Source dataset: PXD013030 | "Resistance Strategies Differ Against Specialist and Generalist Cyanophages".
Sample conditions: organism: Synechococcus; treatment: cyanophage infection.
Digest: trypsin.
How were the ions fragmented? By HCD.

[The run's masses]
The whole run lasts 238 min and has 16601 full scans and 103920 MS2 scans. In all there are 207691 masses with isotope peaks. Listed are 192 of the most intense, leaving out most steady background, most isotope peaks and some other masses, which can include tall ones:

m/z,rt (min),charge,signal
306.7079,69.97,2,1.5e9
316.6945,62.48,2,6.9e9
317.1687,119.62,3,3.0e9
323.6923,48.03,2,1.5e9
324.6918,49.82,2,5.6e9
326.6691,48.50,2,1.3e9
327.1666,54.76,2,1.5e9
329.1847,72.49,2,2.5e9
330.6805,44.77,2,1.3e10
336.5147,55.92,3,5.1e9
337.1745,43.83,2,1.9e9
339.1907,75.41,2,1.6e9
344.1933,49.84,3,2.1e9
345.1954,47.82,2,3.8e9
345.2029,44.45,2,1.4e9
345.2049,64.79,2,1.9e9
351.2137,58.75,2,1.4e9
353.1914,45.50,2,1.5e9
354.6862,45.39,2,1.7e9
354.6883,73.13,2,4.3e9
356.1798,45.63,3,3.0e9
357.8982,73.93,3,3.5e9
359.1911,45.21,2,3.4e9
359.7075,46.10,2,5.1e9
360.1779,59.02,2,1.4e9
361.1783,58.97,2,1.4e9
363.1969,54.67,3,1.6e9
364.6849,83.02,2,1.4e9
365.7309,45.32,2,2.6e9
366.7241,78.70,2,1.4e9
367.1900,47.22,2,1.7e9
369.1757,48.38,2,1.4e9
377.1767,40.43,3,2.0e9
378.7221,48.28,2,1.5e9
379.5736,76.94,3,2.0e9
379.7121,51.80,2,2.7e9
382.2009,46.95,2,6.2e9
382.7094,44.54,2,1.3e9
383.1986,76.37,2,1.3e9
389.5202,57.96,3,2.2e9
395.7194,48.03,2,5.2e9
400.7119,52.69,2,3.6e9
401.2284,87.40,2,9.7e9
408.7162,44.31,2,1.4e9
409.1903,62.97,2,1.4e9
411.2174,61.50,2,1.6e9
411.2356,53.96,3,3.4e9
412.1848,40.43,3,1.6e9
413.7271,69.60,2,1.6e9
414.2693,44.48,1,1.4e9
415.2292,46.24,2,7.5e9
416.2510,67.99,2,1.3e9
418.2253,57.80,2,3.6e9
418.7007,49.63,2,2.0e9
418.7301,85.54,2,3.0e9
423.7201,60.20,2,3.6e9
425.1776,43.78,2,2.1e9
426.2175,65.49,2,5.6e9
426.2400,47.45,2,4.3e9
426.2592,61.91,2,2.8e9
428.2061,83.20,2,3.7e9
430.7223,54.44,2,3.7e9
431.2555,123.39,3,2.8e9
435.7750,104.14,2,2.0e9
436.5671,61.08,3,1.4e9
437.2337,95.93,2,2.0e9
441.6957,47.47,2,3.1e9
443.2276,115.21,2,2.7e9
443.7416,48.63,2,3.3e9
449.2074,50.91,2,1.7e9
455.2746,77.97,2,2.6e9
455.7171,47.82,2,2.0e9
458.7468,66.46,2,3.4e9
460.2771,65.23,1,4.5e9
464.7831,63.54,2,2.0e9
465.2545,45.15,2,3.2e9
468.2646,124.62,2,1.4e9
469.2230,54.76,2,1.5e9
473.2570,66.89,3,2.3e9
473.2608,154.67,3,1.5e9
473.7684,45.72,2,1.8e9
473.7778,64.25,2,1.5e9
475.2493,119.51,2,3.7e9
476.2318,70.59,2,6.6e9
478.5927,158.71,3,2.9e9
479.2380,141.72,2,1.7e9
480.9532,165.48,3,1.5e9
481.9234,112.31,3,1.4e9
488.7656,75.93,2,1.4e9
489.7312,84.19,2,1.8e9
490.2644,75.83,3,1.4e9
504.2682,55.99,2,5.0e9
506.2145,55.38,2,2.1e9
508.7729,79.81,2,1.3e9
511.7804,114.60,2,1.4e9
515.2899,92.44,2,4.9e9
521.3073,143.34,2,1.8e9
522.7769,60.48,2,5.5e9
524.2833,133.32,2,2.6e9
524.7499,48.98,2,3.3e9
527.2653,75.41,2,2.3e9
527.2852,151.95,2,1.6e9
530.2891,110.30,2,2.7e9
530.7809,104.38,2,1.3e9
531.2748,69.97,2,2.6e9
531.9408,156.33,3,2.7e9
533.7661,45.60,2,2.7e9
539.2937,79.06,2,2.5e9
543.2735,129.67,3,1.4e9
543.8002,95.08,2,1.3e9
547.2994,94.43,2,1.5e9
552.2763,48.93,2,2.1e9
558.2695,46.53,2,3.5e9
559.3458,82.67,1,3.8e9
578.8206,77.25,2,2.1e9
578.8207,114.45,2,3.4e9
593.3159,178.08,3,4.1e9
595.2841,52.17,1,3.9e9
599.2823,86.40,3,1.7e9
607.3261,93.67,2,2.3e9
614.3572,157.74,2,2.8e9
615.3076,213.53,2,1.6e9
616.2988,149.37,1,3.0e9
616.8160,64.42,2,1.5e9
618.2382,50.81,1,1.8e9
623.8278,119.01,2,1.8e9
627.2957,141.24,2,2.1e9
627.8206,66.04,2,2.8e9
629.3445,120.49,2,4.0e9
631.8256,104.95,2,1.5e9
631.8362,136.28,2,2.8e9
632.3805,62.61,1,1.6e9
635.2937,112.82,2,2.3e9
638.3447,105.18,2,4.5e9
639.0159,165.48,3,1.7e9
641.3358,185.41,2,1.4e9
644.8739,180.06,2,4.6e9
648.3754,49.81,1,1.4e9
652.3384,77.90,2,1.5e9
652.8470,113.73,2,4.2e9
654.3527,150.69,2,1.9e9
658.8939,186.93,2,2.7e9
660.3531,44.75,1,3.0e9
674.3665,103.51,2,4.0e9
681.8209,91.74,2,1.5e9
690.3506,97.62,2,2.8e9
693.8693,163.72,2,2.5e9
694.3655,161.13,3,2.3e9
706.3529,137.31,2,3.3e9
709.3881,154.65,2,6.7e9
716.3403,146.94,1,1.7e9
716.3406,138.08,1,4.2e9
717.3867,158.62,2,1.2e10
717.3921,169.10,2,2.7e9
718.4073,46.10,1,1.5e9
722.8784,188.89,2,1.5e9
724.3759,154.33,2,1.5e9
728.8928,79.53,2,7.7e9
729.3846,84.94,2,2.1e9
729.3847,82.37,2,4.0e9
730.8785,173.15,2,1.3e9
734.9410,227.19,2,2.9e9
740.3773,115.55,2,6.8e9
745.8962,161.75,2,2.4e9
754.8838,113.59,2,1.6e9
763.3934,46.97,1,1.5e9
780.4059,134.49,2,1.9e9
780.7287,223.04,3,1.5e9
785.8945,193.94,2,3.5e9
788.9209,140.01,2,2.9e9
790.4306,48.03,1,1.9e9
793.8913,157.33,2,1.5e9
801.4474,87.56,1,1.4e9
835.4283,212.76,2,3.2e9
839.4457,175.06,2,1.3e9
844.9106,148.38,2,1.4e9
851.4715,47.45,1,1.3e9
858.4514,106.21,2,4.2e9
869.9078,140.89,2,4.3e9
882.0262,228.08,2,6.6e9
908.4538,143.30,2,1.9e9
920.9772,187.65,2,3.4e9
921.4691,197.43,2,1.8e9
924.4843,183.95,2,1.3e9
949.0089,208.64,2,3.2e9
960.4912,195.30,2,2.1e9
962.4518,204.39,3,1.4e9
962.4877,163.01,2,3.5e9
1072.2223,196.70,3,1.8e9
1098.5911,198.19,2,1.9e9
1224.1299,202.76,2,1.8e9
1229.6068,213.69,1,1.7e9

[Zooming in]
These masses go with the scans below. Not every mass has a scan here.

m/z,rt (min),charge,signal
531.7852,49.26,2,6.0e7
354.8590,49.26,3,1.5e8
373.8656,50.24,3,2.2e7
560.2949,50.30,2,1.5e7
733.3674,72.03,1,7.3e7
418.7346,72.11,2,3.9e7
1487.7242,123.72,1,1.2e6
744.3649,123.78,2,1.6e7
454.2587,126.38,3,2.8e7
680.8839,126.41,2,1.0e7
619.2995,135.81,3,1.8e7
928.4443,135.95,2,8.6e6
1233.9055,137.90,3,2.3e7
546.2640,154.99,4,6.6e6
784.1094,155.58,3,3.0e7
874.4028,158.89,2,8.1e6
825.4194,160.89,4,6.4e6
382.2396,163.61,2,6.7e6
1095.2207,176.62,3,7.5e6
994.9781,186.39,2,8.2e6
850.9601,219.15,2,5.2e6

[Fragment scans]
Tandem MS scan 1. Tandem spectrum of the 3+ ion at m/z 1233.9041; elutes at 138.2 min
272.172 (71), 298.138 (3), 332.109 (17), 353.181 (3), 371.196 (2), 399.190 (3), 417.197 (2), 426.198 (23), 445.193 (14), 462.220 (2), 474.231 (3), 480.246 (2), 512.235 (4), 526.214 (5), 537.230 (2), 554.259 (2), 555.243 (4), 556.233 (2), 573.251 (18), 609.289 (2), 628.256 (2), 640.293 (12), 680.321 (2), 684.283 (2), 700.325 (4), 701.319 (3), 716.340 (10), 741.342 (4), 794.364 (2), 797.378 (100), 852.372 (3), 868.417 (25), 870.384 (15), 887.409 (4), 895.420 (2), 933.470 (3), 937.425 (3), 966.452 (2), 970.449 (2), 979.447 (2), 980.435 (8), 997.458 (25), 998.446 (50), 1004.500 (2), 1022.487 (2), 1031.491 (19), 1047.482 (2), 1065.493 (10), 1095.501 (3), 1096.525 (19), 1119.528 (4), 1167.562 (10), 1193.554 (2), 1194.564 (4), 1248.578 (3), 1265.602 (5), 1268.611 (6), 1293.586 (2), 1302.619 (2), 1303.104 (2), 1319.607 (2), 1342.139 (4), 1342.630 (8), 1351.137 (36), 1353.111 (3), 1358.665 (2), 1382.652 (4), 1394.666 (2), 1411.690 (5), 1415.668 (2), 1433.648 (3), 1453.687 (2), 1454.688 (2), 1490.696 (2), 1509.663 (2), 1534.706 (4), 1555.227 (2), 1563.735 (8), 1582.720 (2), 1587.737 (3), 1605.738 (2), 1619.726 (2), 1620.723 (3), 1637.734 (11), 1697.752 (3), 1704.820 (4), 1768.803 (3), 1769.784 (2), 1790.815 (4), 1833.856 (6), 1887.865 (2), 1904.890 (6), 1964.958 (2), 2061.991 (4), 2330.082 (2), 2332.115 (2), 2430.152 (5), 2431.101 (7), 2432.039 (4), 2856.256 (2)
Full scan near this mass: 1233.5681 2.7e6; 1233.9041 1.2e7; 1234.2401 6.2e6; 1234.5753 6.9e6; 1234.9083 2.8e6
Peptide: SDELQPAEQPPTTDQPPVADEANTAVEAPPESDPR via the M+1 peak
Match probability: 0.99
Other possibilities: none found
Explained peaks: 272.172 [y2] | 474.231 [y4] | 700.325 [y6] | 797.378 [y7] | 399.190 [y7++] | 868.417 [y8] | 997.458 [y9] | 1096.525 [y10] | 1167.562 [y11] | 1268.611 [y12] | 1382.652 [y13] | 1453.687 [y14] | 1582.720 [y15] | 1697.752 [y16] | 1768.803 [y17] | 2061.991 [y20] | 1031.491 [y20++] | 1302.619 [y25++] | 1351.137 [y26++] | 1563.735 [y30++] | 332.109 [b3] | 445.193 [b4] | 573.251 [b5] | 741.342 [b7] | 870.384 [b8] | 998.446 [b9] | 1095.501 [b10] | 1293.586 [b12] | 1394.666 [b13] | 1509.663 [b14] | 1637.734 [b15] | 2431.101 [b23] | 426.198 [y8-NH3++] | 979.447 [y9-H2O] | 1022.487 [y20-H2O++] | 1194.564 [y23-H2O++] | 1342.139 [y26-H2O++] | 1342.630 [y26-NH3++] | 1555.227 [y30-NH3++] | 555.243 [b5-H2O] | 556.233 [b5-NH3] | 852.372 [b8-H2O] | 980.435 [b9-H2O] | 1619.726 [b15-H2O] | 1620.723 [b15-NH3] | 417.197 [a4] | 970.449 [a9] | 1265.602 [a12] | 298.138 [PAE internal] | 353.181 [ELQ-H2O internal] | 371.196 [ELQ internal] | 480.246 [PPVAD internal] | 512.235 [PPTTD internal] | 526.214 [PPESD internal] | 609.289 [PPVADE internal] | 640.293 [PPTTDQ internal] | 1454.688 [y14 iso1]

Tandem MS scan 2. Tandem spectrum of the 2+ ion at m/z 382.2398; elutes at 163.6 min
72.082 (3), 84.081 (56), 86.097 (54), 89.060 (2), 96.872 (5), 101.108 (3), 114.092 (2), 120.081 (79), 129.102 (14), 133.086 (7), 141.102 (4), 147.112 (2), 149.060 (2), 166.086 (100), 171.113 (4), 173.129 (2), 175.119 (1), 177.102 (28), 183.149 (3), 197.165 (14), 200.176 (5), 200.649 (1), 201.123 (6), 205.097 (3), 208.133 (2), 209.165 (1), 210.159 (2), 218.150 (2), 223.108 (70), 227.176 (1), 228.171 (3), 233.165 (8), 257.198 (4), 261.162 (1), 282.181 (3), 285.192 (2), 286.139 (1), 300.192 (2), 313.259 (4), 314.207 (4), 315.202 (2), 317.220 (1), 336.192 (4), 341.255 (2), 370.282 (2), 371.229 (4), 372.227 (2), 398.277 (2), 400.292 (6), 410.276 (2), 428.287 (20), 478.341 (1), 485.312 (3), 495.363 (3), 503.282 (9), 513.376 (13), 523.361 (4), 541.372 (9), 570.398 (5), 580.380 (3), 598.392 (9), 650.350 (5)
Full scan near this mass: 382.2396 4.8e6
Peptide: KVSILGF
Match probability: 0.95
Other possibilities: none found
Explained peaks: 166.086 [y1] | 223.108 [y2] | 336.192 [y3] | 228.171 [b2] | 315.202 [b3] | 428.287 [b4] | 541.372 [b5] | 598.392 [b6] | 205.097 [y2-H2O] | 210.159 [b2-H2O] | 410.276 [b4-H2O] | 523.361 [b5-H2O] | 580.380 [b6-H2O] | 101.108 [a1] | 200.176 [a2] | 400.292 [a4] | 513.376 [a5] | 570.398 [a6] | 171.113 [LG internal] | 173.129 [SI-CO internal] | 201.123 [SI internal] | 227.176 [IL internal] | 282.181 [VSI-H2O internal] | 300.192 [VSI internal] | 314.207 [SIL internal] | 371.229 [SILG internal] | 72.082 [immonium V] | 84.081 [immonium K-NH3] | 86.097 [immonium L/I] | 120.081 [immonium F]

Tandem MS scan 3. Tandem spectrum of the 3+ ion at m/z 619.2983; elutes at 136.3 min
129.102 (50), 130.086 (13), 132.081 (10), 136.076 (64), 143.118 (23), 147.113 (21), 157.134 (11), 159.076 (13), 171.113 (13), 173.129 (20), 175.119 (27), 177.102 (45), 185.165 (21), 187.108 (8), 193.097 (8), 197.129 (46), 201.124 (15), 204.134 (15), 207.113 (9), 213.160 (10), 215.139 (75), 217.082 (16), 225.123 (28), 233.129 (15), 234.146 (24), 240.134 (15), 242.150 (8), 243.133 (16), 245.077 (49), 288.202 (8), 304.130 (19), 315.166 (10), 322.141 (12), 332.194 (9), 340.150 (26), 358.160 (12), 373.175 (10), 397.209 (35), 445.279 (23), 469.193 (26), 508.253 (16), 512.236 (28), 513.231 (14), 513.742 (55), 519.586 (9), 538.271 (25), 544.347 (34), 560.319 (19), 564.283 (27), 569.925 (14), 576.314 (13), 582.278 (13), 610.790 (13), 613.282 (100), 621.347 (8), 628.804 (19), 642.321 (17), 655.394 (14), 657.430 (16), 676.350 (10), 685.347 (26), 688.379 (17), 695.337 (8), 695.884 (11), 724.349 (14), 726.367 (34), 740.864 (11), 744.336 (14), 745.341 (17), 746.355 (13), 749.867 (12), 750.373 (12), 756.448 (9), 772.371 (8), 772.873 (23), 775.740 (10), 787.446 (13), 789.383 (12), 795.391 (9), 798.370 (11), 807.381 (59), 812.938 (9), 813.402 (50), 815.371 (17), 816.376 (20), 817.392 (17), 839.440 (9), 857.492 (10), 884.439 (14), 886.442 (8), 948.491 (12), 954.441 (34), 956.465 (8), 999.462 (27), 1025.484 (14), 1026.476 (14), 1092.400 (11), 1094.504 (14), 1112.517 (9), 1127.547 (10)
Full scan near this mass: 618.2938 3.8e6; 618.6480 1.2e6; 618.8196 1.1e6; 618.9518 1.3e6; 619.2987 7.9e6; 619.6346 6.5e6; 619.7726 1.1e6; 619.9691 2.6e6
Peptide: ELDEIEKDASLTDYSK
Match probability: 0.99
Other possibilities: none found
Explained peaks: 147.113 [y1] | 234.146 [y2] | 397.209 [y3] | 512.236 [y4] | 613.282 [y5] | 726.367 [y6] | 813.402 [y7] | 884.439 [y8] | 999.462 [y9] | 564.283 [y10++] | 628.804 [y11++] | 685.347 [y12++] | 749.867 [y13++] | 807.381 [y14++] | 243.133 [b2] | 358.160 [b3] | 129.102 [y1-H2O] | 130.086 [y1-NH3] | 795.391 [y7-H2O] | 740.864 [y13-H2O++] | 798.370 [y14-H2O++] | 225.123 [b2-H2O] | 340.150 [b3-H2O] | 469.193 [b4-H2O] | 582.278 [b5-H2O] | 954.441 [b8-H2O] | 1025.484 [b9-H2O] | 1112.517 [b10-H2O] | 215.139 [a2] | 159.076 [AS internal] | 173.129 [SL-CO internal] | 201.124 [SL internal] | 217.082 [TD internal] | 245.077 [DE internal] | 315.166 [KDA internal] | 373.175 [EKD internal] | 136.076 [immonium Y] | 750.373 [y13++ iso1]

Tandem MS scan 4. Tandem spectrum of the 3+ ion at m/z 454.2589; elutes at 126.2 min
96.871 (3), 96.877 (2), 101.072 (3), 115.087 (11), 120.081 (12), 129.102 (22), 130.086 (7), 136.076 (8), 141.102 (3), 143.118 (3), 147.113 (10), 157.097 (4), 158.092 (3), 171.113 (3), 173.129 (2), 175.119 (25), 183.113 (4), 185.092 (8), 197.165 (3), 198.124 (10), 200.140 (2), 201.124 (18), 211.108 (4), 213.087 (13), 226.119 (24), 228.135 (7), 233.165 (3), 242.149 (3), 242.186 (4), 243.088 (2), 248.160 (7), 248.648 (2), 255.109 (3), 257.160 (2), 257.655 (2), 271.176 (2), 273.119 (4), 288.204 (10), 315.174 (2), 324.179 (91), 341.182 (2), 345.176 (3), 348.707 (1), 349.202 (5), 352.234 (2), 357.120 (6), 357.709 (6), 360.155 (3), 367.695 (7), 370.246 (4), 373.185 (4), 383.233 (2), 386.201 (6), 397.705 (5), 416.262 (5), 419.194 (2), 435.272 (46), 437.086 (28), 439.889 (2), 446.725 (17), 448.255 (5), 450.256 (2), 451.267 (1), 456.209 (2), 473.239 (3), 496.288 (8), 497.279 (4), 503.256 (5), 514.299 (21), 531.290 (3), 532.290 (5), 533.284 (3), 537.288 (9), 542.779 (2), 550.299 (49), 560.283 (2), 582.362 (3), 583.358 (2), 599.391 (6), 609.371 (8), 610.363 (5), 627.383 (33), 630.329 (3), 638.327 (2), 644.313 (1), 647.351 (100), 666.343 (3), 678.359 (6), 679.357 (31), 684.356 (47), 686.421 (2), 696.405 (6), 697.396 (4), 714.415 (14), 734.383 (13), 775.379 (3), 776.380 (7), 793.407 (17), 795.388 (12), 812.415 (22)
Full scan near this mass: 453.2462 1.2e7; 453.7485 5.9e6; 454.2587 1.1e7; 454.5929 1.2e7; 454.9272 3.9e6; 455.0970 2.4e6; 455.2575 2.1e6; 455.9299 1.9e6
Peptide: KLQGSLSPDFIR
Match probability: 0.99
Other possibilities: none found
Explained peaks: 175.119 [y1] | 288.204 [y2] | 435.272 [y3] | 550.299 [y4] | 647.351 [y5] | 324.179 [y5++] | 734.383 [y6] | 367.695 [y6++] | 242.186 [b2] | 370.246 [b3] | 514.299 [b5] | 257.655 [b5++] | 627.383 [b6] | 714.415 [b7] | 357.709 [b7++] | 537.288 [b10++] | 158.092 [y1-NH3] | 271.176 [y2-NH3] | 532.290 [y4-H2O] | 630.329 [y5-NH3] | 315.174 [y5-H2O++] | 352.234 [b3-H2O] | 496.288 [b5-H2O] | 248.648 [b5-H2O++] | 609.371 [b6-H2O] | 696.405 [b7-H2O] | 348.707 [b7-H2O++] | 349.202 [b7-NH3++] | 599.391 [a6] | 686.421 [a7] | 448.255 [precursor-H2O+++] | 157.097 [SP-CO internal] | 173.129 [SL-CO internal] | 183.113 [SL-H2O internal] | 185.092 [SP internal] | 201.124 [SL internal] | 213.087 [PD internal] | 242.149 [LQ internal] | 255.109 [QGS-H2O internal] | 273.119 [QGS internal] | 345.176 [GSLS internal] | 360.155 [PDF internal] | 386.201 [LQGS internal] | 473.239 [PDFI internal] | 101.072 [immonium Q] | 120.081 [immonium F]

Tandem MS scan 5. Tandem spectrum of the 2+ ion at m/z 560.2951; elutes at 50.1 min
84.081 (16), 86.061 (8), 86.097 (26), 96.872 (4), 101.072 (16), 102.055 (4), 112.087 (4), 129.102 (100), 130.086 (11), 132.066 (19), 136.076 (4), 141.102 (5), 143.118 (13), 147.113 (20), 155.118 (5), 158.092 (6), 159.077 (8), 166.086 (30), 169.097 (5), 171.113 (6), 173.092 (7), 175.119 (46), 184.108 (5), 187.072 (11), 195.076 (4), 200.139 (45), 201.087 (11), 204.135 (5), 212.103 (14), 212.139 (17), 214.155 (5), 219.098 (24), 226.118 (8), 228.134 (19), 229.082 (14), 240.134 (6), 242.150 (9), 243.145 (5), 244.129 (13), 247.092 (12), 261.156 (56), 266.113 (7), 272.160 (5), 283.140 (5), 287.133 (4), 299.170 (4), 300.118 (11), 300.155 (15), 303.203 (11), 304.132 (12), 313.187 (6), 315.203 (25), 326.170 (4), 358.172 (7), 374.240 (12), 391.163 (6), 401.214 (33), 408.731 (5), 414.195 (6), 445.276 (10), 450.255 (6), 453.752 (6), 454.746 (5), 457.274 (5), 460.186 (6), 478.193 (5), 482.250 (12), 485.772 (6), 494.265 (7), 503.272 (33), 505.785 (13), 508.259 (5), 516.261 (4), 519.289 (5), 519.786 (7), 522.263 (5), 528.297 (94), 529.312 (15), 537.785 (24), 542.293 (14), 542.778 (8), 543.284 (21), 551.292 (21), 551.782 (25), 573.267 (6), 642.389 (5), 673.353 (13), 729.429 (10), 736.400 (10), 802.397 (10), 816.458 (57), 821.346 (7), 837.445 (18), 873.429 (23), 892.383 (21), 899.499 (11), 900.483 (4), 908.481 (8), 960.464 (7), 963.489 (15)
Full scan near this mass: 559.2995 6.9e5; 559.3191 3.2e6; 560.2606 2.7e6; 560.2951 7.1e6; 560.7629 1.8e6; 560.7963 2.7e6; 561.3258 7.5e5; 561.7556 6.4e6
Peptide: [Carbamidomethyl]-VM[Oxidation]SSLKPER
Match probability: 0.85
Other possibilities: none found
Explained peaks: 175.119 [y1] | 401.214 [y3] | 529.312 [y4] | 642.389 [y5] | 729.429 [y6] | 816.458 [y7] | 408.731 [y7++] | 963.489 [y8] | 482.250 [y8++] | 304.132 [b2] | 391.163 [b3] | 478.193 [b4] | 158.092 [y1-NH3] | 287.133 [y2-NH3] | 313.187 [y5-NH3++] | 899.499 [y8-CH4SO] | 240.134 [b2-CH4SO] | 414.195 [b4-CH4SO] | 460.186 [b4-H2O] | 573.267 [b5-H2O] | 129.102 [a1] | 528.297 [precursor-CH4SO++] | 551.292 [precursor-H2O++] | 551.782 [precursor-NH3++] | 84.081 [immonium K-NH3] | 86.097 [immonium L/I] | 102.055 [immonium E] | 112.087 [immonium R-NH3]

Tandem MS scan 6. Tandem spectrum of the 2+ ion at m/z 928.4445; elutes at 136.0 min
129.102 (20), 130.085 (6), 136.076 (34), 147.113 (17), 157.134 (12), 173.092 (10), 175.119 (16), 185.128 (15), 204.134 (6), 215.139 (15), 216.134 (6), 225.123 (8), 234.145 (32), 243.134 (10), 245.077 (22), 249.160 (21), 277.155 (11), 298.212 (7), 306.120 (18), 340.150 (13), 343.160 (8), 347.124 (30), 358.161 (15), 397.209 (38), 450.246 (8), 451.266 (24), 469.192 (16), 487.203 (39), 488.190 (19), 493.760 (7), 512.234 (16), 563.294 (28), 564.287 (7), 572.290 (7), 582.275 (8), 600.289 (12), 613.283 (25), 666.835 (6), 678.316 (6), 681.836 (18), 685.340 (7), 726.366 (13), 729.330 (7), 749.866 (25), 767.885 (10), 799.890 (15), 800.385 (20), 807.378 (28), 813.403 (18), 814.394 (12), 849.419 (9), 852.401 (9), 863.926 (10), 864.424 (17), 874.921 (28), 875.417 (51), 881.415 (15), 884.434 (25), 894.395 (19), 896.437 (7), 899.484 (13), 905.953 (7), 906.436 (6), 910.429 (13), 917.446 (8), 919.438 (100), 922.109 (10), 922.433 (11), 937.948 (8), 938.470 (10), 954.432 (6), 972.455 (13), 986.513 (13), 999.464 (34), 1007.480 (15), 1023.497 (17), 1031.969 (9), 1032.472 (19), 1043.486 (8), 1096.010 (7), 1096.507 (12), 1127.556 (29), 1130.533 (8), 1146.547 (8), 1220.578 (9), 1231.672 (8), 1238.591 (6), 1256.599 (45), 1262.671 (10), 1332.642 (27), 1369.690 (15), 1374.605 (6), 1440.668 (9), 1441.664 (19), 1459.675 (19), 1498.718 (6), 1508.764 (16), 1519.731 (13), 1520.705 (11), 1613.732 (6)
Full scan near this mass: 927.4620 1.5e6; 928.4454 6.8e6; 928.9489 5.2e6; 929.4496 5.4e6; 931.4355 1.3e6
Same neutral mass as scan 3, in a different charge state and at about the same time. Recurring here: that scan's y6, y7, y8, y9, y10++, y12++, y13++ and y14++.
Peptide: ELDEIEKDASLTDYSK
Match probability: 0.99
Other possibilities: none found
Explained peaks: 147.113 [y1] | 234.145 [y2] | 397.209 [y3] | 512.234 [y4] | 613.283 [y5] | 726.366 [y6] | 813.403 [y7] | 884.434 [y8] | 999.464 [y9] | 1127.556 [y10] | 564.287 [y10++] | 1256.599 [y11] | 1369.690 [y12] | 685.340 [y12++] | 1498.718 [y13] | 749.866 [y13++] | 807.378 [y14++] | 863.926 [y15++] | 243.134 [b2] | 358.161 [b3] | 487.203 [b4] | 600.289 [b5] | 729.330 [b6] | 972.455 [b8] | 1043.486 [b9] | 1130.533 [b10] | 1459.675 [b13] | 129.102 [y1-H2O] | 130.085 [y1-NH3] | 216.134 [y2-H2O] | 1238.591 [y11-H2O] | 225.123 [b2-H2O] | 340.150 [b3-H2O] | 469.192 [b4-H2O] | 582.275 [b5-H2O] | 954.432 [b8-H2O] | 1441.664 [b13-H2O] | 215.139 [a2] | 572.290 [a5] | 919.438 [precursor-H2O++] | 245.077 [DE internal] | 136.076 [immonium Y] | 864.424 [y15++ iso1]

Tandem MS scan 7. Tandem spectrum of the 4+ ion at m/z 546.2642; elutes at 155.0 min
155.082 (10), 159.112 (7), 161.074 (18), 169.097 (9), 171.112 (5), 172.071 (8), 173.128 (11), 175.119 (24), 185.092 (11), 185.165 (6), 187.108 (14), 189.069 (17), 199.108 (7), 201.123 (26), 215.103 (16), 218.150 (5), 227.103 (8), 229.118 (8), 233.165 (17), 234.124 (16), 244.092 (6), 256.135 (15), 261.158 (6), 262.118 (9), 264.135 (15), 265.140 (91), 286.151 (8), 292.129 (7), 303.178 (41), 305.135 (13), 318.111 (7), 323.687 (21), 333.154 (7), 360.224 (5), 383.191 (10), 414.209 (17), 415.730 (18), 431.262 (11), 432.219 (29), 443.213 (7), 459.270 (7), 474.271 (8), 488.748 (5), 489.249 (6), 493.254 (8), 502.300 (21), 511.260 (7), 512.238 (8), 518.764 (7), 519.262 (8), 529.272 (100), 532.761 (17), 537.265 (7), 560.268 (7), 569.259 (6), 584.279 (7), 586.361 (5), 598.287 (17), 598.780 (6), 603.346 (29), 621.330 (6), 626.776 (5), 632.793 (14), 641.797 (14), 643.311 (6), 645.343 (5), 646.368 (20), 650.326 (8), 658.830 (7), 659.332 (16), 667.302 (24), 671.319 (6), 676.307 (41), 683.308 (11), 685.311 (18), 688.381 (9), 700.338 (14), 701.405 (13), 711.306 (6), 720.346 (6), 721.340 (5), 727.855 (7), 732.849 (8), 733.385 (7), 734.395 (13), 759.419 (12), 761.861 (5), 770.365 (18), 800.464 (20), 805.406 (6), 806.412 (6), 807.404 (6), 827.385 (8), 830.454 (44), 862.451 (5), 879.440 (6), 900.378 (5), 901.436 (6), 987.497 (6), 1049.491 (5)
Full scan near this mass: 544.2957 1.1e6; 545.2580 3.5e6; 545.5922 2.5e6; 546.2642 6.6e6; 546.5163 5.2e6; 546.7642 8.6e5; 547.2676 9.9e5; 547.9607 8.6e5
Peptide: VDLDLAHHYMSSLGNPEQR
Match probability: 0.99
Other possibilities: none found
Explained peaks: 175.119 [y1] | 303.178 [y2] | 432.219 [y3] | 529.272 [y4] | 265.140 [y4++] | 643.311 [y5] | 700.338 [y6] | 215.103 [b2] | 443.213 [b4] | 532.761 [b9++] | 598.287 [b10++] | 641.797 [b11++] | 685.311 [b12++] | 770.365 [b14++] | 827.385 [b15++] | 584.279 [b16+++] | 286.151 [y2-NH3] | 414.209 [y3-H2O] | 511.260 [y4-H2O] | 256.135 [y4-H2O++] | 683.308 [y6-NH3] | 632.793 [b11-H2O++] | 676.307 [b12-H2O++] | 732.849 [b13-H2O++] | 187.108 [a2] | 171.112 [LG internal] | 172.071 [GN internal] | 173.128 [SL-CO internal] | 199.108 [PE-CO internal] | 201.123 [SL internal] | 227.103 [PE internal] | 229.118 [DL internal]
Apparently also in the isolation window: GMEPGIDEAMTAAAAAK [z=3] - 189.069 [b2] | 218.150 [y2] | 318.111 [b3] | 360.224 [y4] | 431.262 [y5] | 502.300 [y6] | 603.346 [y7] | 900.378 [b9] | 1049.491 [y11]

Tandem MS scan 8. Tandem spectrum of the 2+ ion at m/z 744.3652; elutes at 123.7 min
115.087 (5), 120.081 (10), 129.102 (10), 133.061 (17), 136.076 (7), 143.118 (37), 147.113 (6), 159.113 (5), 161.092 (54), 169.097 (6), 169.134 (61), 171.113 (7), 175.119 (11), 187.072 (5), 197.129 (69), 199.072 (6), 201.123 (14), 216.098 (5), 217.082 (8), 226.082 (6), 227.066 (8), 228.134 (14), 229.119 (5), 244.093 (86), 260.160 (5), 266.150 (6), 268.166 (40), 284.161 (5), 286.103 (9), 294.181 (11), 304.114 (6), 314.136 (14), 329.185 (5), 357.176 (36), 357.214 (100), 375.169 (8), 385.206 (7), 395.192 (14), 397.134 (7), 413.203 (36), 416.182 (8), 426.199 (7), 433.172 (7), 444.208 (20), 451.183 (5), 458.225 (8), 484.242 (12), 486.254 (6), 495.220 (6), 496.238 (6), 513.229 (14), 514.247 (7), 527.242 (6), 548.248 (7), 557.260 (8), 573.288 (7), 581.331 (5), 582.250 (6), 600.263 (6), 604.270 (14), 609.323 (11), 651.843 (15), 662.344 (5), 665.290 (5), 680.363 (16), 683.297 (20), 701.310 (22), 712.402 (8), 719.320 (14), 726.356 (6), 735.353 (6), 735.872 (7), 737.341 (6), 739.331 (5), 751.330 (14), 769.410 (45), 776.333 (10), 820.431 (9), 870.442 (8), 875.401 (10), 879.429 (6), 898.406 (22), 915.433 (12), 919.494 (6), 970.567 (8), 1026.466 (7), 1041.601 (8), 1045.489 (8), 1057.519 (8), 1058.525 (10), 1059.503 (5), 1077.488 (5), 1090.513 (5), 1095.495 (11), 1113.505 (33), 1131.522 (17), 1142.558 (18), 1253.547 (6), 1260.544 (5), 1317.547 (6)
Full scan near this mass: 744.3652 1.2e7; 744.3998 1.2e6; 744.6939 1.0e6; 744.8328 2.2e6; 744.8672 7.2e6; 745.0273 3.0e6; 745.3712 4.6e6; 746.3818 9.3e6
Peptide: DQLSSSTPVSEPVAA
Match probability: 0.99
Other possibilities: none found
Explained peaks: 161.092 [y2] | 260.160 [y3] | 357.214 [y4] | 486.254 [y5] | 573.288 [y6] | 769.410 [y8] | 244.093 [b2] | 357.176 [b3] | 444.208 [b4] | 719.320 [b7] | 915.433 [b9] | 1131.522 [b11] | 226.082 [b2-H2O] | 227.066 [b2-NH3] | 426.199 [b4-H2O] | 513.229 [b5-H2O] | 600.263 [b6-H2O] | 701.310 [b7-H2O] | 898.406 [b9-NH3] | 1113.505 [b11-H2O] | 216.098 [a2] | 329.185 [a3] | 735.353 [precursor-H2O++] | 266.150 [PVS-H2O internal] | 268.166 [PVA internal] | 284.161 [PVS internal] | 314.136 [SEP internal] | 385.206 [STPV internal] | 413.203 [PVSE internal] | 609.323 [PVSEPV internal]

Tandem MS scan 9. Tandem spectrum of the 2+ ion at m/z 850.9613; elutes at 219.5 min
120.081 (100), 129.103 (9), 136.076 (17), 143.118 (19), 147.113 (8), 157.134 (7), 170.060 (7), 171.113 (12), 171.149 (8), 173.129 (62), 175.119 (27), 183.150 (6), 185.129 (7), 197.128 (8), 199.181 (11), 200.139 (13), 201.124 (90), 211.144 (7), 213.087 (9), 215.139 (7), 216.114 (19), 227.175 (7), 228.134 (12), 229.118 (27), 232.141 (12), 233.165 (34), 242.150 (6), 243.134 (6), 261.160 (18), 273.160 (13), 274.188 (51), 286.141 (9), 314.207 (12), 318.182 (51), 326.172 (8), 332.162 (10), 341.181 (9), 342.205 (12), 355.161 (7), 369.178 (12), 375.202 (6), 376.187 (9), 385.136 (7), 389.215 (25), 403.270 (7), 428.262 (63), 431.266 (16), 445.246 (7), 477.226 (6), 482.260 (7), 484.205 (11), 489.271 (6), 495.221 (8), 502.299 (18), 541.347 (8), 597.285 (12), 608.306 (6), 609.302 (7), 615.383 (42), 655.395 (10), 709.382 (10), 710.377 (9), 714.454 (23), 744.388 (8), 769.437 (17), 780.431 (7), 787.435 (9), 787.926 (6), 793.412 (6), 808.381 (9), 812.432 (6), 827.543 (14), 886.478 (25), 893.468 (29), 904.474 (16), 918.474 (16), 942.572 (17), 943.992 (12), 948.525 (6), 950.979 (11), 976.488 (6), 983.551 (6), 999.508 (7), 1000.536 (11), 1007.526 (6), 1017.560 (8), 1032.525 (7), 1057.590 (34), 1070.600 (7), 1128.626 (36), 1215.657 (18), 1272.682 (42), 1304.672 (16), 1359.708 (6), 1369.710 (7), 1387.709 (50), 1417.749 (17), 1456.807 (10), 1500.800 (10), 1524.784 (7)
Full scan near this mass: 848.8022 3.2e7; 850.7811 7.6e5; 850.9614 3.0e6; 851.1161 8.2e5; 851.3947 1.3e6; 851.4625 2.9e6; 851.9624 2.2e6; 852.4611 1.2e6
Peptide: SLLDGSADDLVLLDVR
Match probability: 0.99
Other possibilities: none found
Explained peaks: 175.119 [y1] | 274.188 [y2] | 389.215 [y3] | 502.299 [y4] | 615.383 [y5] | 714.454 [y6] | 827.543 [y7] | 942.572 [y8] | 1057.590 [y9] | 1128.626 [y10] | 1215.657 [y11] | 1272.682 [y12] | 1387.709 [y13] | 1500.800 [y14] | 201.124 [b2] | 314.207 [b3] | 1369.710 [y13-H2O] | 173.129 [a2] | 286.141 [LDG internal] | 342.205 [LLD internal]

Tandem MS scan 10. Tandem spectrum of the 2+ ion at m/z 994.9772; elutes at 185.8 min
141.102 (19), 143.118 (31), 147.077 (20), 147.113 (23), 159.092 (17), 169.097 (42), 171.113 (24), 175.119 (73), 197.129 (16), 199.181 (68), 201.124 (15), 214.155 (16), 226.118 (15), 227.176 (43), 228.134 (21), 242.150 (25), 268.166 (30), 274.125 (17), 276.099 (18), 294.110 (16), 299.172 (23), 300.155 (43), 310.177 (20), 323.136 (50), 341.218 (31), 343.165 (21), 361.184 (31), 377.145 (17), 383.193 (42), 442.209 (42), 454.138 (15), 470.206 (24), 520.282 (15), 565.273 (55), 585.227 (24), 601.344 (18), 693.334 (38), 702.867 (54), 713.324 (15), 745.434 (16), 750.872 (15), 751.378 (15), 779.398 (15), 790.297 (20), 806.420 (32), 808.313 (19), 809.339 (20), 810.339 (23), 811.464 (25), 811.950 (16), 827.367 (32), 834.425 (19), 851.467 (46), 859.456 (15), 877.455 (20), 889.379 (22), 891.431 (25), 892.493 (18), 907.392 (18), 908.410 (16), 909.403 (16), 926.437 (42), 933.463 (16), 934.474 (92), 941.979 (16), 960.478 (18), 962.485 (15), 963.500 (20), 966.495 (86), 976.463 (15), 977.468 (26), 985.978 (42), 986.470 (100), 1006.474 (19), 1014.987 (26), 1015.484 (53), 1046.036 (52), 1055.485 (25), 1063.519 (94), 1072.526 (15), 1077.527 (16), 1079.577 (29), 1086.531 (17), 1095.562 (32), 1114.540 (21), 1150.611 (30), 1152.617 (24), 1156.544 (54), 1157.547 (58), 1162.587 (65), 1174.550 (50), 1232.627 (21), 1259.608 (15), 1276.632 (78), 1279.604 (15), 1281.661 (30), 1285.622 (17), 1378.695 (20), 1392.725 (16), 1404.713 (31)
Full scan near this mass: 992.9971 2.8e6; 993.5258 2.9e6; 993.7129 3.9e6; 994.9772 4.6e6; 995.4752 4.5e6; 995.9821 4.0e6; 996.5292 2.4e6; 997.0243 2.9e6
Peptide: [Gln->pyro-Glu]-QPNFDKNVEGALQGFGER
Match probability: 0.99
Other possibilities: none found
Explained peaks: 175.119 [y1] | 361.184 [y3] | 565.273 [y5] | 693.334 [y6] | 806.420 [y7] | 877.455 [y8] | 934.474 [y9] | 1063.519 [y10] | 1162.587 [y11] | 1276.632 [y12] | 1404.713 [y13] | 702.867 [y13++] | 323.136 [b3] | 470.206 [b4] | 585.227 [b5] | 713.324 [b6] | 827.367 [b7] | 926.437 [b8] | 1055.485 [b9] | 1259.608 [y12-NH3] | 751.378 [y14-H2O++] | 810.339 [b7-NH3] | 909.403 [b8-NH3] | 1279.604 [b12-NH3] | 442.209 [a4] | 985.978 [precursor-H2O++] | 986.470 [precursor-NH3++] | 242.150 [GAL internal] | 299.172 [LQG internal] | 377.145 [NFD internal]

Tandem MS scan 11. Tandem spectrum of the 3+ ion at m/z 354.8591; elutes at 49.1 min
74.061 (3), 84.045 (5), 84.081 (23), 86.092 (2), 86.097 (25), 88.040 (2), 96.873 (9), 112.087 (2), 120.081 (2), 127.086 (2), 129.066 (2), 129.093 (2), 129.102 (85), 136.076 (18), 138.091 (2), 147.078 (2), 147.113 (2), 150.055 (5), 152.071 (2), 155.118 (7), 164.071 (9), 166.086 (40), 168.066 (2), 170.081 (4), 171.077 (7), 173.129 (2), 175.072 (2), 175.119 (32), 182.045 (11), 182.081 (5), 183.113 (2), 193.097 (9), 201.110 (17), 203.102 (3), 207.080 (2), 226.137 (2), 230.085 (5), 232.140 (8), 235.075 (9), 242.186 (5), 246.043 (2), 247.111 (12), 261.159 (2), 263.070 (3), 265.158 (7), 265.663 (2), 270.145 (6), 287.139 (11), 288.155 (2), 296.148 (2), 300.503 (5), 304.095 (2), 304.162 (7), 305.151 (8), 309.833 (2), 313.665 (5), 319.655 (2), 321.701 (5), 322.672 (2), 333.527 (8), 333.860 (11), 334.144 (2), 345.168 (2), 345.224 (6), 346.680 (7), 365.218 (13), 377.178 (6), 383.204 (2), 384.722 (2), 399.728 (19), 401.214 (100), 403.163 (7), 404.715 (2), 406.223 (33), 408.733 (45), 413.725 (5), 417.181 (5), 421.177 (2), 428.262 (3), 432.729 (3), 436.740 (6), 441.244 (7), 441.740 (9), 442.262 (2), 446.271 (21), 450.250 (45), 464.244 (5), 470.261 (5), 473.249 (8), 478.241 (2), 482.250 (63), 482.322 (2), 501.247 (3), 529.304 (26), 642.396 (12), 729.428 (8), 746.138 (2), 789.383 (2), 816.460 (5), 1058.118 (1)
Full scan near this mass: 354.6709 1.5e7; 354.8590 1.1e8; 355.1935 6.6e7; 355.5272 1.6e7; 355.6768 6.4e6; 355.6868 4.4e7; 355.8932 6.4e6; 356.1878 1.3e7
Compared with scan 5, the neutral mass is about 57.02 Da lighter. Recurring here: that scan's y1, y3, y4, y5, y6, y7, y7++ and y8++. Moved by the same mass: that scan's b2 to 247.111, b3 to 334.144, b4 to 421.177.
Peptide: VM[Oxidation]SSLKPER
Match probability: 0.99
Other possibilities: none found
Explained peaks: 175.119 [y1] | 304.162 [y2] | 401.214 [y3] | 201.110 [y3++] | 529.304 [y4] | 265.158 [y4++] | 642.396 [y5] | 321.701 [y5++] | 729.428 [y6] | 365.218 [y6++] | 816.460 [y7] | 408.733 [y7++] | 482.250 [y8++] | 247.111 [b2] | 334.144 [b3] | 421.177 [b4] | 287.139 [y2-NH3] | 383.204 [y3-H2O] | 399.728 [y7-H2O++] | 450.250 [y8-CH4SO++] | 473.249 [y8-H2O++] | 183.113 [b2-CH4SO] | 270.145 [b3-CH4SO] | 403.163 [b4-H2O] | 470.261 [b5-CH4SO] | 322.672 [b6-H2O++] | 333.527 [precursor-CH4SO+++] | 147.078 [SS-CO internal] | 175.072 [SS internal] | 207.080 [M[Oxidation]S-CO internal] | 235.075 [M[Oxidation]S internal] | 242.186 [LK internal] | 288.155 [SSL internal] | 84.045 [immonium E-H2O] | 84.081 [immonium K-NH3] | 86.097 [immonium L/I] | 112.087 [immonium R-NH3]

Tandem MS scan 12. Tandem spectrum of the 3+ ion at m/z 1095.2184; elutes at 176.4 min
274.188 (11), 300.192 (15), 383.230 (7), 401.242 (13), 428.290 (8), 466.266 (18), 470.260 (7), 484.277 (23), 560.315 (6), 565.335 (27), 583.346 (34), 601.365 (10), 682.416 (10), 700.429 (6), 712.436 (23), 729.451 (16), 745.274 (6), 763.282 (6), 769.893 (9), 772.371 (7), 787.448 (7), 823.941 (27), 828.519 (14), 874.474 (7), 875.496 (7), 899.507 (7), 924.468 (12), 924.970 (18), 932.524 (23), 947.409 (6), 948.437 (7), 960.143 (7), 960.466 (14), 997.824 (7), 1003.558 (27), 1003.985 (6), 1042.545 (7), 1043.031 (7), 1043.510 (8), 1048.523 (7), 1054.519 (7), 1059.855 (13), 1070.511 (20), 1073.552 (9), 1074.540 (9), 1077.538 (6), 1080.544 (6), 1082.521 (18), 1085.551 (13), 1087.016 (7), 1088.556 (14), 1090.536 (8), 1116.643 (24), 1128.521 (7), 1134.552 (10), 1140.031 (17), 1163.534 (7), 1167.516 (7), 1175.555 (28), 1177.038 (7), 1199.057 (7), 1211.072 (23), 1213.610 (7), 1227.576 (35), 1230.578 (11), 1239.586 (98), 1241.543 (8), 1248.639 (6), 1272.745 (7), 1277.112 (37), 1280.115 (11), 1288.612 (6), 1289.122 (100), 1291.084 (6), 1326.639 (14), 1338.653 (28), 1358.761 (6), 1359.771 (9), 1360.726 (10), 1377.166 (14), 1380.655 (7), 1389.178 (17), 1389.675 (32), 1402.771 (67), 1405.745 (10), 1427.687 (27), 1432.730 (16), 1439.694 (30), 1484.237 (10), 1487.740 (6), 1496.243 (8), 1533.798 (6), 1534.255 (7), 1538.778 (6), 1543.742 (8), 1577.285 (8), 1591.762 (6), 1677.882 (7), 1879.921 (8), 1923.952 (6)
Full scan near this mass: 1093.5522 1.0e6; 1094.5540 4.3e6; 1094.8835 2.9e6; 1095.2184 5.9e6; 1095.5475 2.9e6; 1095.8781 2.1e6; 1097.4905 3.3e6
Peptide: KSVITTVVGAADSASRFPSASDMESVQGSIQR via the M+2 peak
Match probability: 0.90
Other possibilities: none found
Explained peaks: 560.315 [y5] | 787.448 [y7] | 874.474 [y8] | 1134.552 [y10] | 1591.762 [y15] | 1070.511 [y20++] | 1163.534 [y22++] | 1199.057 [y23++] | 1227.576 [y24++] | 1277.112 [y25++] | 1326.639 [y26++] | 1377.166 [y27++] | 1427.687 [y28++] | 1484.237 [y29++] | 1577.285 [y31++] | 428.290 [b4] | 729.451 [b7] | 828.519 [b8] | 1074.540 [b22++] | 712.436 [b7-NH3] | 1239.586 [b25-NH3++] | 1288.612 [b26-H2O++] | 1289.122 [b26-NH3++] | 1088.556 [precursor-H2O+++] | 300.192 [SVI internal] | 401.242 [SVIT internal]

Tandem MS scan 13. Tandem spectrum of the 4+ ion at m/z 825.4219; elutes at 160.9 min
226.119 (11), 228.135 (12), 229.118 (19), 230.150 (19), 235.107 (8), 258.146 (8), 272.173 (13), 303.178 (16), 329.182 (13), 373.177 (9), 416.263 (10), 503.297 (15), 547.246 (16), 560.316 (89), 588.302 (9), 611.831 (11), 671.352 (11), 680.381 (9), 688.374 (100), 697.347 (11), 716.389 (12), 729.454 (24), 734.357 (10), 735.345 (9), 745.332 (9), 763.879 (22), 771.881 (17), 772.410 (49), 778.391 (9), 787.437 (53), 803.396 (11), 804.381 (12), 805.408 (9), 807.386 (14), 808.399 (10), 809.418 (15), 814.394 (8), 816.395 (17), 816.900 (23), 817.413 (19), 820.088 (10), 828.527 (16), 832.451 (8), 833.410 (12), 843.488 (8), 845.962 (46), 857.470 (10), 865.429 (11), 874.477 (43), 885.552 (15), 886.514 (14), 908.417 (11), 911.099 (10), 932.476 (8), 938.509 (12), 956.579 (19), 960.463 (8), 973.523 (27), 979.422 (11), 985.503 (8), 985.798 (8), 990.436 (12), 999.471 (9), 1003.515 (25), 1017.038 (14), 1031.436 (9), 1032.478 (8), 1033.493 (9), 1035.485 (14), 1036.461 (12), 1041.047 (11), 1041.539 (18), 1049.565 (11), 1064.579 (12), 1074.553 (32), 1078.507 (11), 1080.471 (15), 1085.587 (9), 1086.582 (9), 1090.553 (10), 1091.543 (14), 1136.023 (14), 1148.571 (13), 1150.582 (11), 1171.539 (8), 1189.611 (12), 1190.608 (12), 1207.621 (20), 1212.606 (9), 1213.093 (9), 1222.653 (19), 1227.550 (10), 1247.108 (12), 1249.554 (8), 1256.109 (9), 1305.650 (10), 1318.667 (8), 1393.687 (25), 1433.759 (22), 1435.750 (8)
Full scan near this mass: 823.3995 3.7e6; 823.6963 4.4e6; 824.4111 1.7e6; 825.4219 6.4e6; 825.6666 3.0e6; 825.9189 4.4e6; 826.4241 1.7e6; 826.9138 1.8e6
Peptide: KSVITTVVGAADSASRFPSASDM[Oxidation]ESVQGSIQR via the M+1 peak
Match probability: 0.99
Other possibilities: none found
Explained peaks: 303.178 [y2] | 416.263 [y3] | 503.297 [y4] | 560.316 [y5] | 688.374 [y6] | 787.437 [y7] | 874.477 [y8] | 1003.515 [y9] | 804.381 [y15++] | 999.471 [y18++] | 1078.507 [y20++] | 1136.023 [y21++] | 1171.539 [y22++] | 729.454 [b7] | 828.527 [b8] | 885.552 [b9] | 956.579 [b10] | 845.962 [b17++] | 973.523 [b20++] | 1017.038 [b21++] | 1074.553 [b22++] | 1212.606 [b24++] | 1256.109 [b25++] | 1305.650 [b26++] | 671.352 [y6-NH3] | 985.503 [y9-H2O] | 1247.108 [b25-H2O++] | 228.135 [VQ internal] | 258.146 [GSI internal] | 329.182 [SIQ internal]

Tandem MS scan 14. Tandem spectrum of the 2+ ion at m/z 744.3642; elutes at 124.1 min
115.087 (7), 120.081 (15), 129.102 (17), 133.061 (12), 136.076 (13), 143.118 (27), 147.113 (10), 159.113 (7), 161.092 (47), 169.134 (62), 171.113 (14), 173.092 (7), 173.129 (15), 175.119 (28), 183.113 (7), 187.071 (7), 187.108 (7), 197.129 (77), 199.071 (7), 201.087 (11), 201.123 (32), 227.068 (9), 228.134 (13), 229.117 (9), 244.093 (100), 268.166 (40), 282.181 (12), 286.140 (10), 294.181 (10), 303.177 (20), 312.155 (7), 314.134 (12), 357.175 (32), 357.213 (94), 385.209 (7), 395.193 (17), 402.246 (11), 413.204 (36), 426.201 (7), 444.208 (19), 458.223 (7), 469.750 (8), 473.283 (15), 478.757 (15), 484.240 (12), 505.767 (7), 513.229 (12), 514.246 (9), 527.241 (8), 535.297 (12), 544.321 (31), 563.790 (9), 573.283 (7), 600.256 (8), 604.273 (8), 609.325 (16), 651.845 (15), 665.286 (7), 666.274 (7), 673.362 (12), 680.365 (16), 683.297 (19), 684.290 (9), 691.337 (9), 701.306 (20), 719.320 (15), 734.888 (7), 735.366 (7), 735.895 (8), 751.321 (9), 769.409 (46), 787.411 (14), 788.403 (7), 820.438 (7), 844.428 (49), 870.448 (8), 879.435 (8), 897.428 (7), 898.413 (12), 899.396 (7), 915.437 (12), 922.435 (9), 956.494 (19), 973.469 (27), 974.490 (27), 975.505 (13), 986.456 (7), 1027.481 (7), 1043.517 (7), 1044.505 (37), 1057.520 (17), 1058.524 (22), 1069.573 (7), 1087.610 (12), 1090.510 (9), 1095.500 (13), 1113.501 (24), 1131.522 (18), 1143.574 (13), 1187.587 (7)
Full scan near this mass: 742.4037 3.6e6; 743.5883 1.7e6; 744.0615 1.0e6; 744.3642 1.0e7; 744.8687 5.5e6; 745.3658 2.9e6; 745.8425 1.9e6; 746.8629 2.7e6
Same precursor as scan 8 and at about the same time. Shared peaks include that scan's b4, b7, b9, b11, y2, y4, y6 and y8.
Peptide: DQLSSSTPVSEPVAA
Match probability: 0.99
Other possibilities: none found
Explained peaks: 161.092 [y2] | 357.213 [y4] | 573.283 [y6] | 769.409 [y8] | 870.448 [y9] | 1044.505 [y11] | 244.093 [b2] | 357.175 [b3] | 444.208 [b4] | 719.320 [b7] | 915.437 [b9] | 1131.522 [b11] | 227.068 [b2-NH3] | 426.201 [b4-H2O] | 513.229 [b5-H2O] | 600.256 [b6-H2O] | 701.306 [b7-H2O] | 897.428 [b9-H2O] | 898.413 [b9-NH3] | 1113.501 [b11-H2O] | 735.366 [precursor-H2O++] | 268.166 [PVA internal] | 286.140 [STP internal] | 314.134 [SEP internal] | 385.209 [STPV internal] | 413.204 [PVSE internal] | 609.325 [PVSEPV internal]
Apparently also in the isolation window: VTINKDTTTIVAEGNEAAVGAR [z=3] - 175.119 [y1] | 201.123 [b2] | 303.177 [y3] | 402.246 [y4] | 473.283 [y5] | 544.321 [y6] | 673.362 [y7] | 844.428 [y9] | 973.469 [y10] | 1143.574 [y12]

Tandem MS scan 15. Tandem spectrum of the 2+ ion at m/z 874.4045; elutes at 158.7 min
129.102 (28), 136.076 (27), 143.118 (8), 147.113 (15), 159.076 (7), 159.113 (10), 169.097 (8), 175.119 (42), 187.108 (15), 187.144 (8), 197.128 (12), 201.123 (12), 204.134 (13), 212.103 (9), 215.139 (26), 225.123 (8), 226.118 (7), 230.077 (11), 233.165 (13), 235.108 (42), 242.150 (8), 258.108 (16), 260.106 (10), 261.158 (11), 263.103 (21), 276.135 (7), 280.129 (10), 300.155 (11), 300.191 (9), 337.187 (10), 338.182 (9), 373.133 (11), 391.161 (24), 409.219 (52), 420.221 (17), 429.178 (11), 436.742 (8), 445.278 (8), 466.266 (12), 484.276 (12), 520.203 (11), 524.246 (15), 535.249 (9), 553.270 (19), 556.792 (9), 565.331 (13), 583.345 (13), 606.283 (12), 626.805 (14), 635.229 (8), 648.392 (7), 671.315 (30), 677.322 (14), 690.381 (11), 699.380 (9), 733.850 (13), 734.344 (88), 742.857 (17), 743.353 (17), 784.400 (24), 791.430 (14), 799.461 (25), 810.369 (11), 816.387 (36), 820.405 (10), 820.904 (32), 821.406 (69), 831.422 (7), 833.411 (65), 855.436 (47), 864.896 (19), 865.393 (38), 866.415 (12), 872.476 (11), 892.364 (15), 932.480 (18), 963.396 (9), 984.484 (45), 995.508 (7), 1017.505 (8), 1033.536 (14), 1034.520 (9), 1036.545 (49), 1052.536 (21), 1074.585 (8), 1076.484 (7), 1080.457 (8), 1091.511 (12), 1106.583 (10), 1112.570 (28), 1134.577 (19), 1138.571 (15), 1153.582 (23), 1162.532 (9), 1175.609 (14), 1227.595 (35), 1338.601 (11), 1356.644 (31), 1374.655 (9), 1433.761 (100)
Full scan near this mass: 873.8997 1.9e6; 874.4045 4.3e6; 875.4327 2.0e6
Peptide: DFQEDKEALFDAYR via the M+1 peak
Match probability: 0.99
Other possibilities: none found
Explained peaks: 175.119 [y1] | 338.182 [y2] | 409.219 [y3] | 524.246 [y4] | 671.315 [y5] | 784.400 [y6] | 855.436 [y7] | 984.484 [y8] | 1112.570 [y9] | 556.792 [y9++] | 1227.595 [y10] | 1356.644 [y11] | 742.857 [y12++] | 816.387 [y13++] | 263.103 [b2] | 391.161 [b3] | 520.203 [b4] | 635.229 [b5] | 892.364 [b7] | 963.396 [b8] | 1076.484 [b9] | 1338.601 [b11] | 733.850 [y12-H2O++] | 734.344 [y12-NH3++] | 235.108 [a2] | 864.896 [precursor-H2O++] | 865.393 [precursor-NH3++] | 233.165 [LF-CO internal] | 258.108 [QE internal] | 261.158 [LF internal] | 276.135 [FQ internal] | 373.133 [QED internal] | 136.076 [immonium Y] | 743.353 [y12++ iso1]

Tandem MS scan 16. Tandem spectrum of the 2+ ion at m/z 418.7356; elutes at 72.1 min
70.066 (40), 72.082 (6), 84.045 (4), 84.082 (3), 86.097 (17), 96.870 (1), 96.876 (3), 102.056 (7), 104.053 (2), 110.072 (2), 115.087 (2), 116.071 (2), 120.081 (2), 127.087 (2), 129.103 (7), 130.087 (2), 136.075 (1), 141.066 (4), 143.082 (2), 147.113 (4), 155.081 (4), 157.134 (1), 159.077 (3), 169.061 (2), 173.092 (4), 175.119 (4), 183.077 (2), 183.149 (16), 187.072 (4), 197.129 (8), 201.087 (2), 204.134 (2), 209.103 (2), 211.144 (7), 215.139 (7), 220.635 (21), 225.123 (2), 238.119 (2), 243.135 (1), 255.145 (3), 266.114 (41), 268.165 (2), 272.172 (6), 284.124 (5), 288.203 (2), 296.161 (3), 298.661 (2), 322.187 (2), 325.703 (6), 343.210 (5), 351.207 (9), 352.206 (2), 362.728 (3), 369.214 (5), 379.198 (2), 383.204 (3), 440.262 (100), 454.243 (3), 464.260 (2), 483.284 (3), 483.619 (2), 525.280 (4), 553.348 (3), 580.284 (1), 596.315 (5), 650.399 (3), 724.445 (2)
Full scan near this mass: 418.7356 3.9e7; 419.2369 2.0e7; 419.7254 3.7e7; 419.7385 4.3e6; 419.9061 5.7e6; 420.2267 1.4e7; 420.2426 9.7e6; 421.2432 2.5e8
Peptide: EGPLPAPR
Match probability: 0.99
Other possibilities: none found
Explained peaks: 175.119 [y1] | 272.172 [y2] | 343.210 [y3] | 440.262 [y4] | 220.635 [y4++] | 553.348 [y5] | 650.399 [y6] | 325.703 [y6++] | 187.072 [b2] | 284.124 [b3] | 255.145 [y2-NH3] | 169.061 [b2-H2O] | 266.114 [b3-H2O] | 379.198 [b4-H2O] | 102.056 [a1] | 159.077 [a2] | 127.087 [GP-CO internal] | 155.081 [GP internal] | 183.149 [PL-CO internal] | 211.144 [PL internal] | 268.165 [GPL internal] | 70.066 [immonium P] | 84.045 [immonium E-H2O] | 86.097 [immonium L/I]

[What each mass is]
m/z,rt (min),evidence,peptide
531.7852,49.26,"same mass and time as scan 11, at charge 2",VM[Oxidation]SSLKPER
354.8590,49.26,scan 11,VM[Oxidation]SSLKPER
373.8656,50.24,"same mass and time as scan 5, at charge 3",[Carbamidomethyl]-VM[Oxidation]SSLKPER
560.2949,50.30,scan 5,[Carbamidomethyl]-VM[Oxidation]SSLKPER
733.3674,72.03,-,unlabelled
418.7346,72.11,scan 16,EGPLPAPR
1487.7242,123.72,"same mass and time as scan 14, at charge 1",DQLSSSTPVSEPVAA
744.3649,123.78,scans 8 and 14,DQLSSSTPVSEPVAA
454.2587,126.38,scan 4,KLQGSLSPDFIR
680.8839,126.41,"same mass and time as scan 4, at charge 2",KLQGSLSPDFIR
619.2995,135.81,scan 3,ELDEIEKDASLTDYSK
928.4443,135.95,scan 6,ELDEIEKDASLTDYSK
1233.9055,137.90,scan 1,SDELQPAEQPPTTDQPPVADEANTAVEAPPESDPR via the M+1 peak
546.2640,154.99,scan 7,VDLDLAHHYMSSLGNPEQR
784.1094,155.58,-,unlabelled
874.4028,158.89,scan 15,DFQEDKEALFDAYR via the M+1 peak
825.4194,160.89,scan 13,KSVITTVVGAADSASRFPSASDM[Oxidation]ESVQGSIQR via the M+1 peak
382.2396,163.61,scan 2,KVSILGF
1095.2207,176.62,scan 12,KSVITTVVGAADSASRFPSASDMESVQGSIQR via the M+2 peak
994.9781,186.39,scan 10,[Gln->pyro-Glu]-QPNFDKNVEGALQGFGER
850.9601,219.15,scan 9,SLLDGSADDLVLLDVR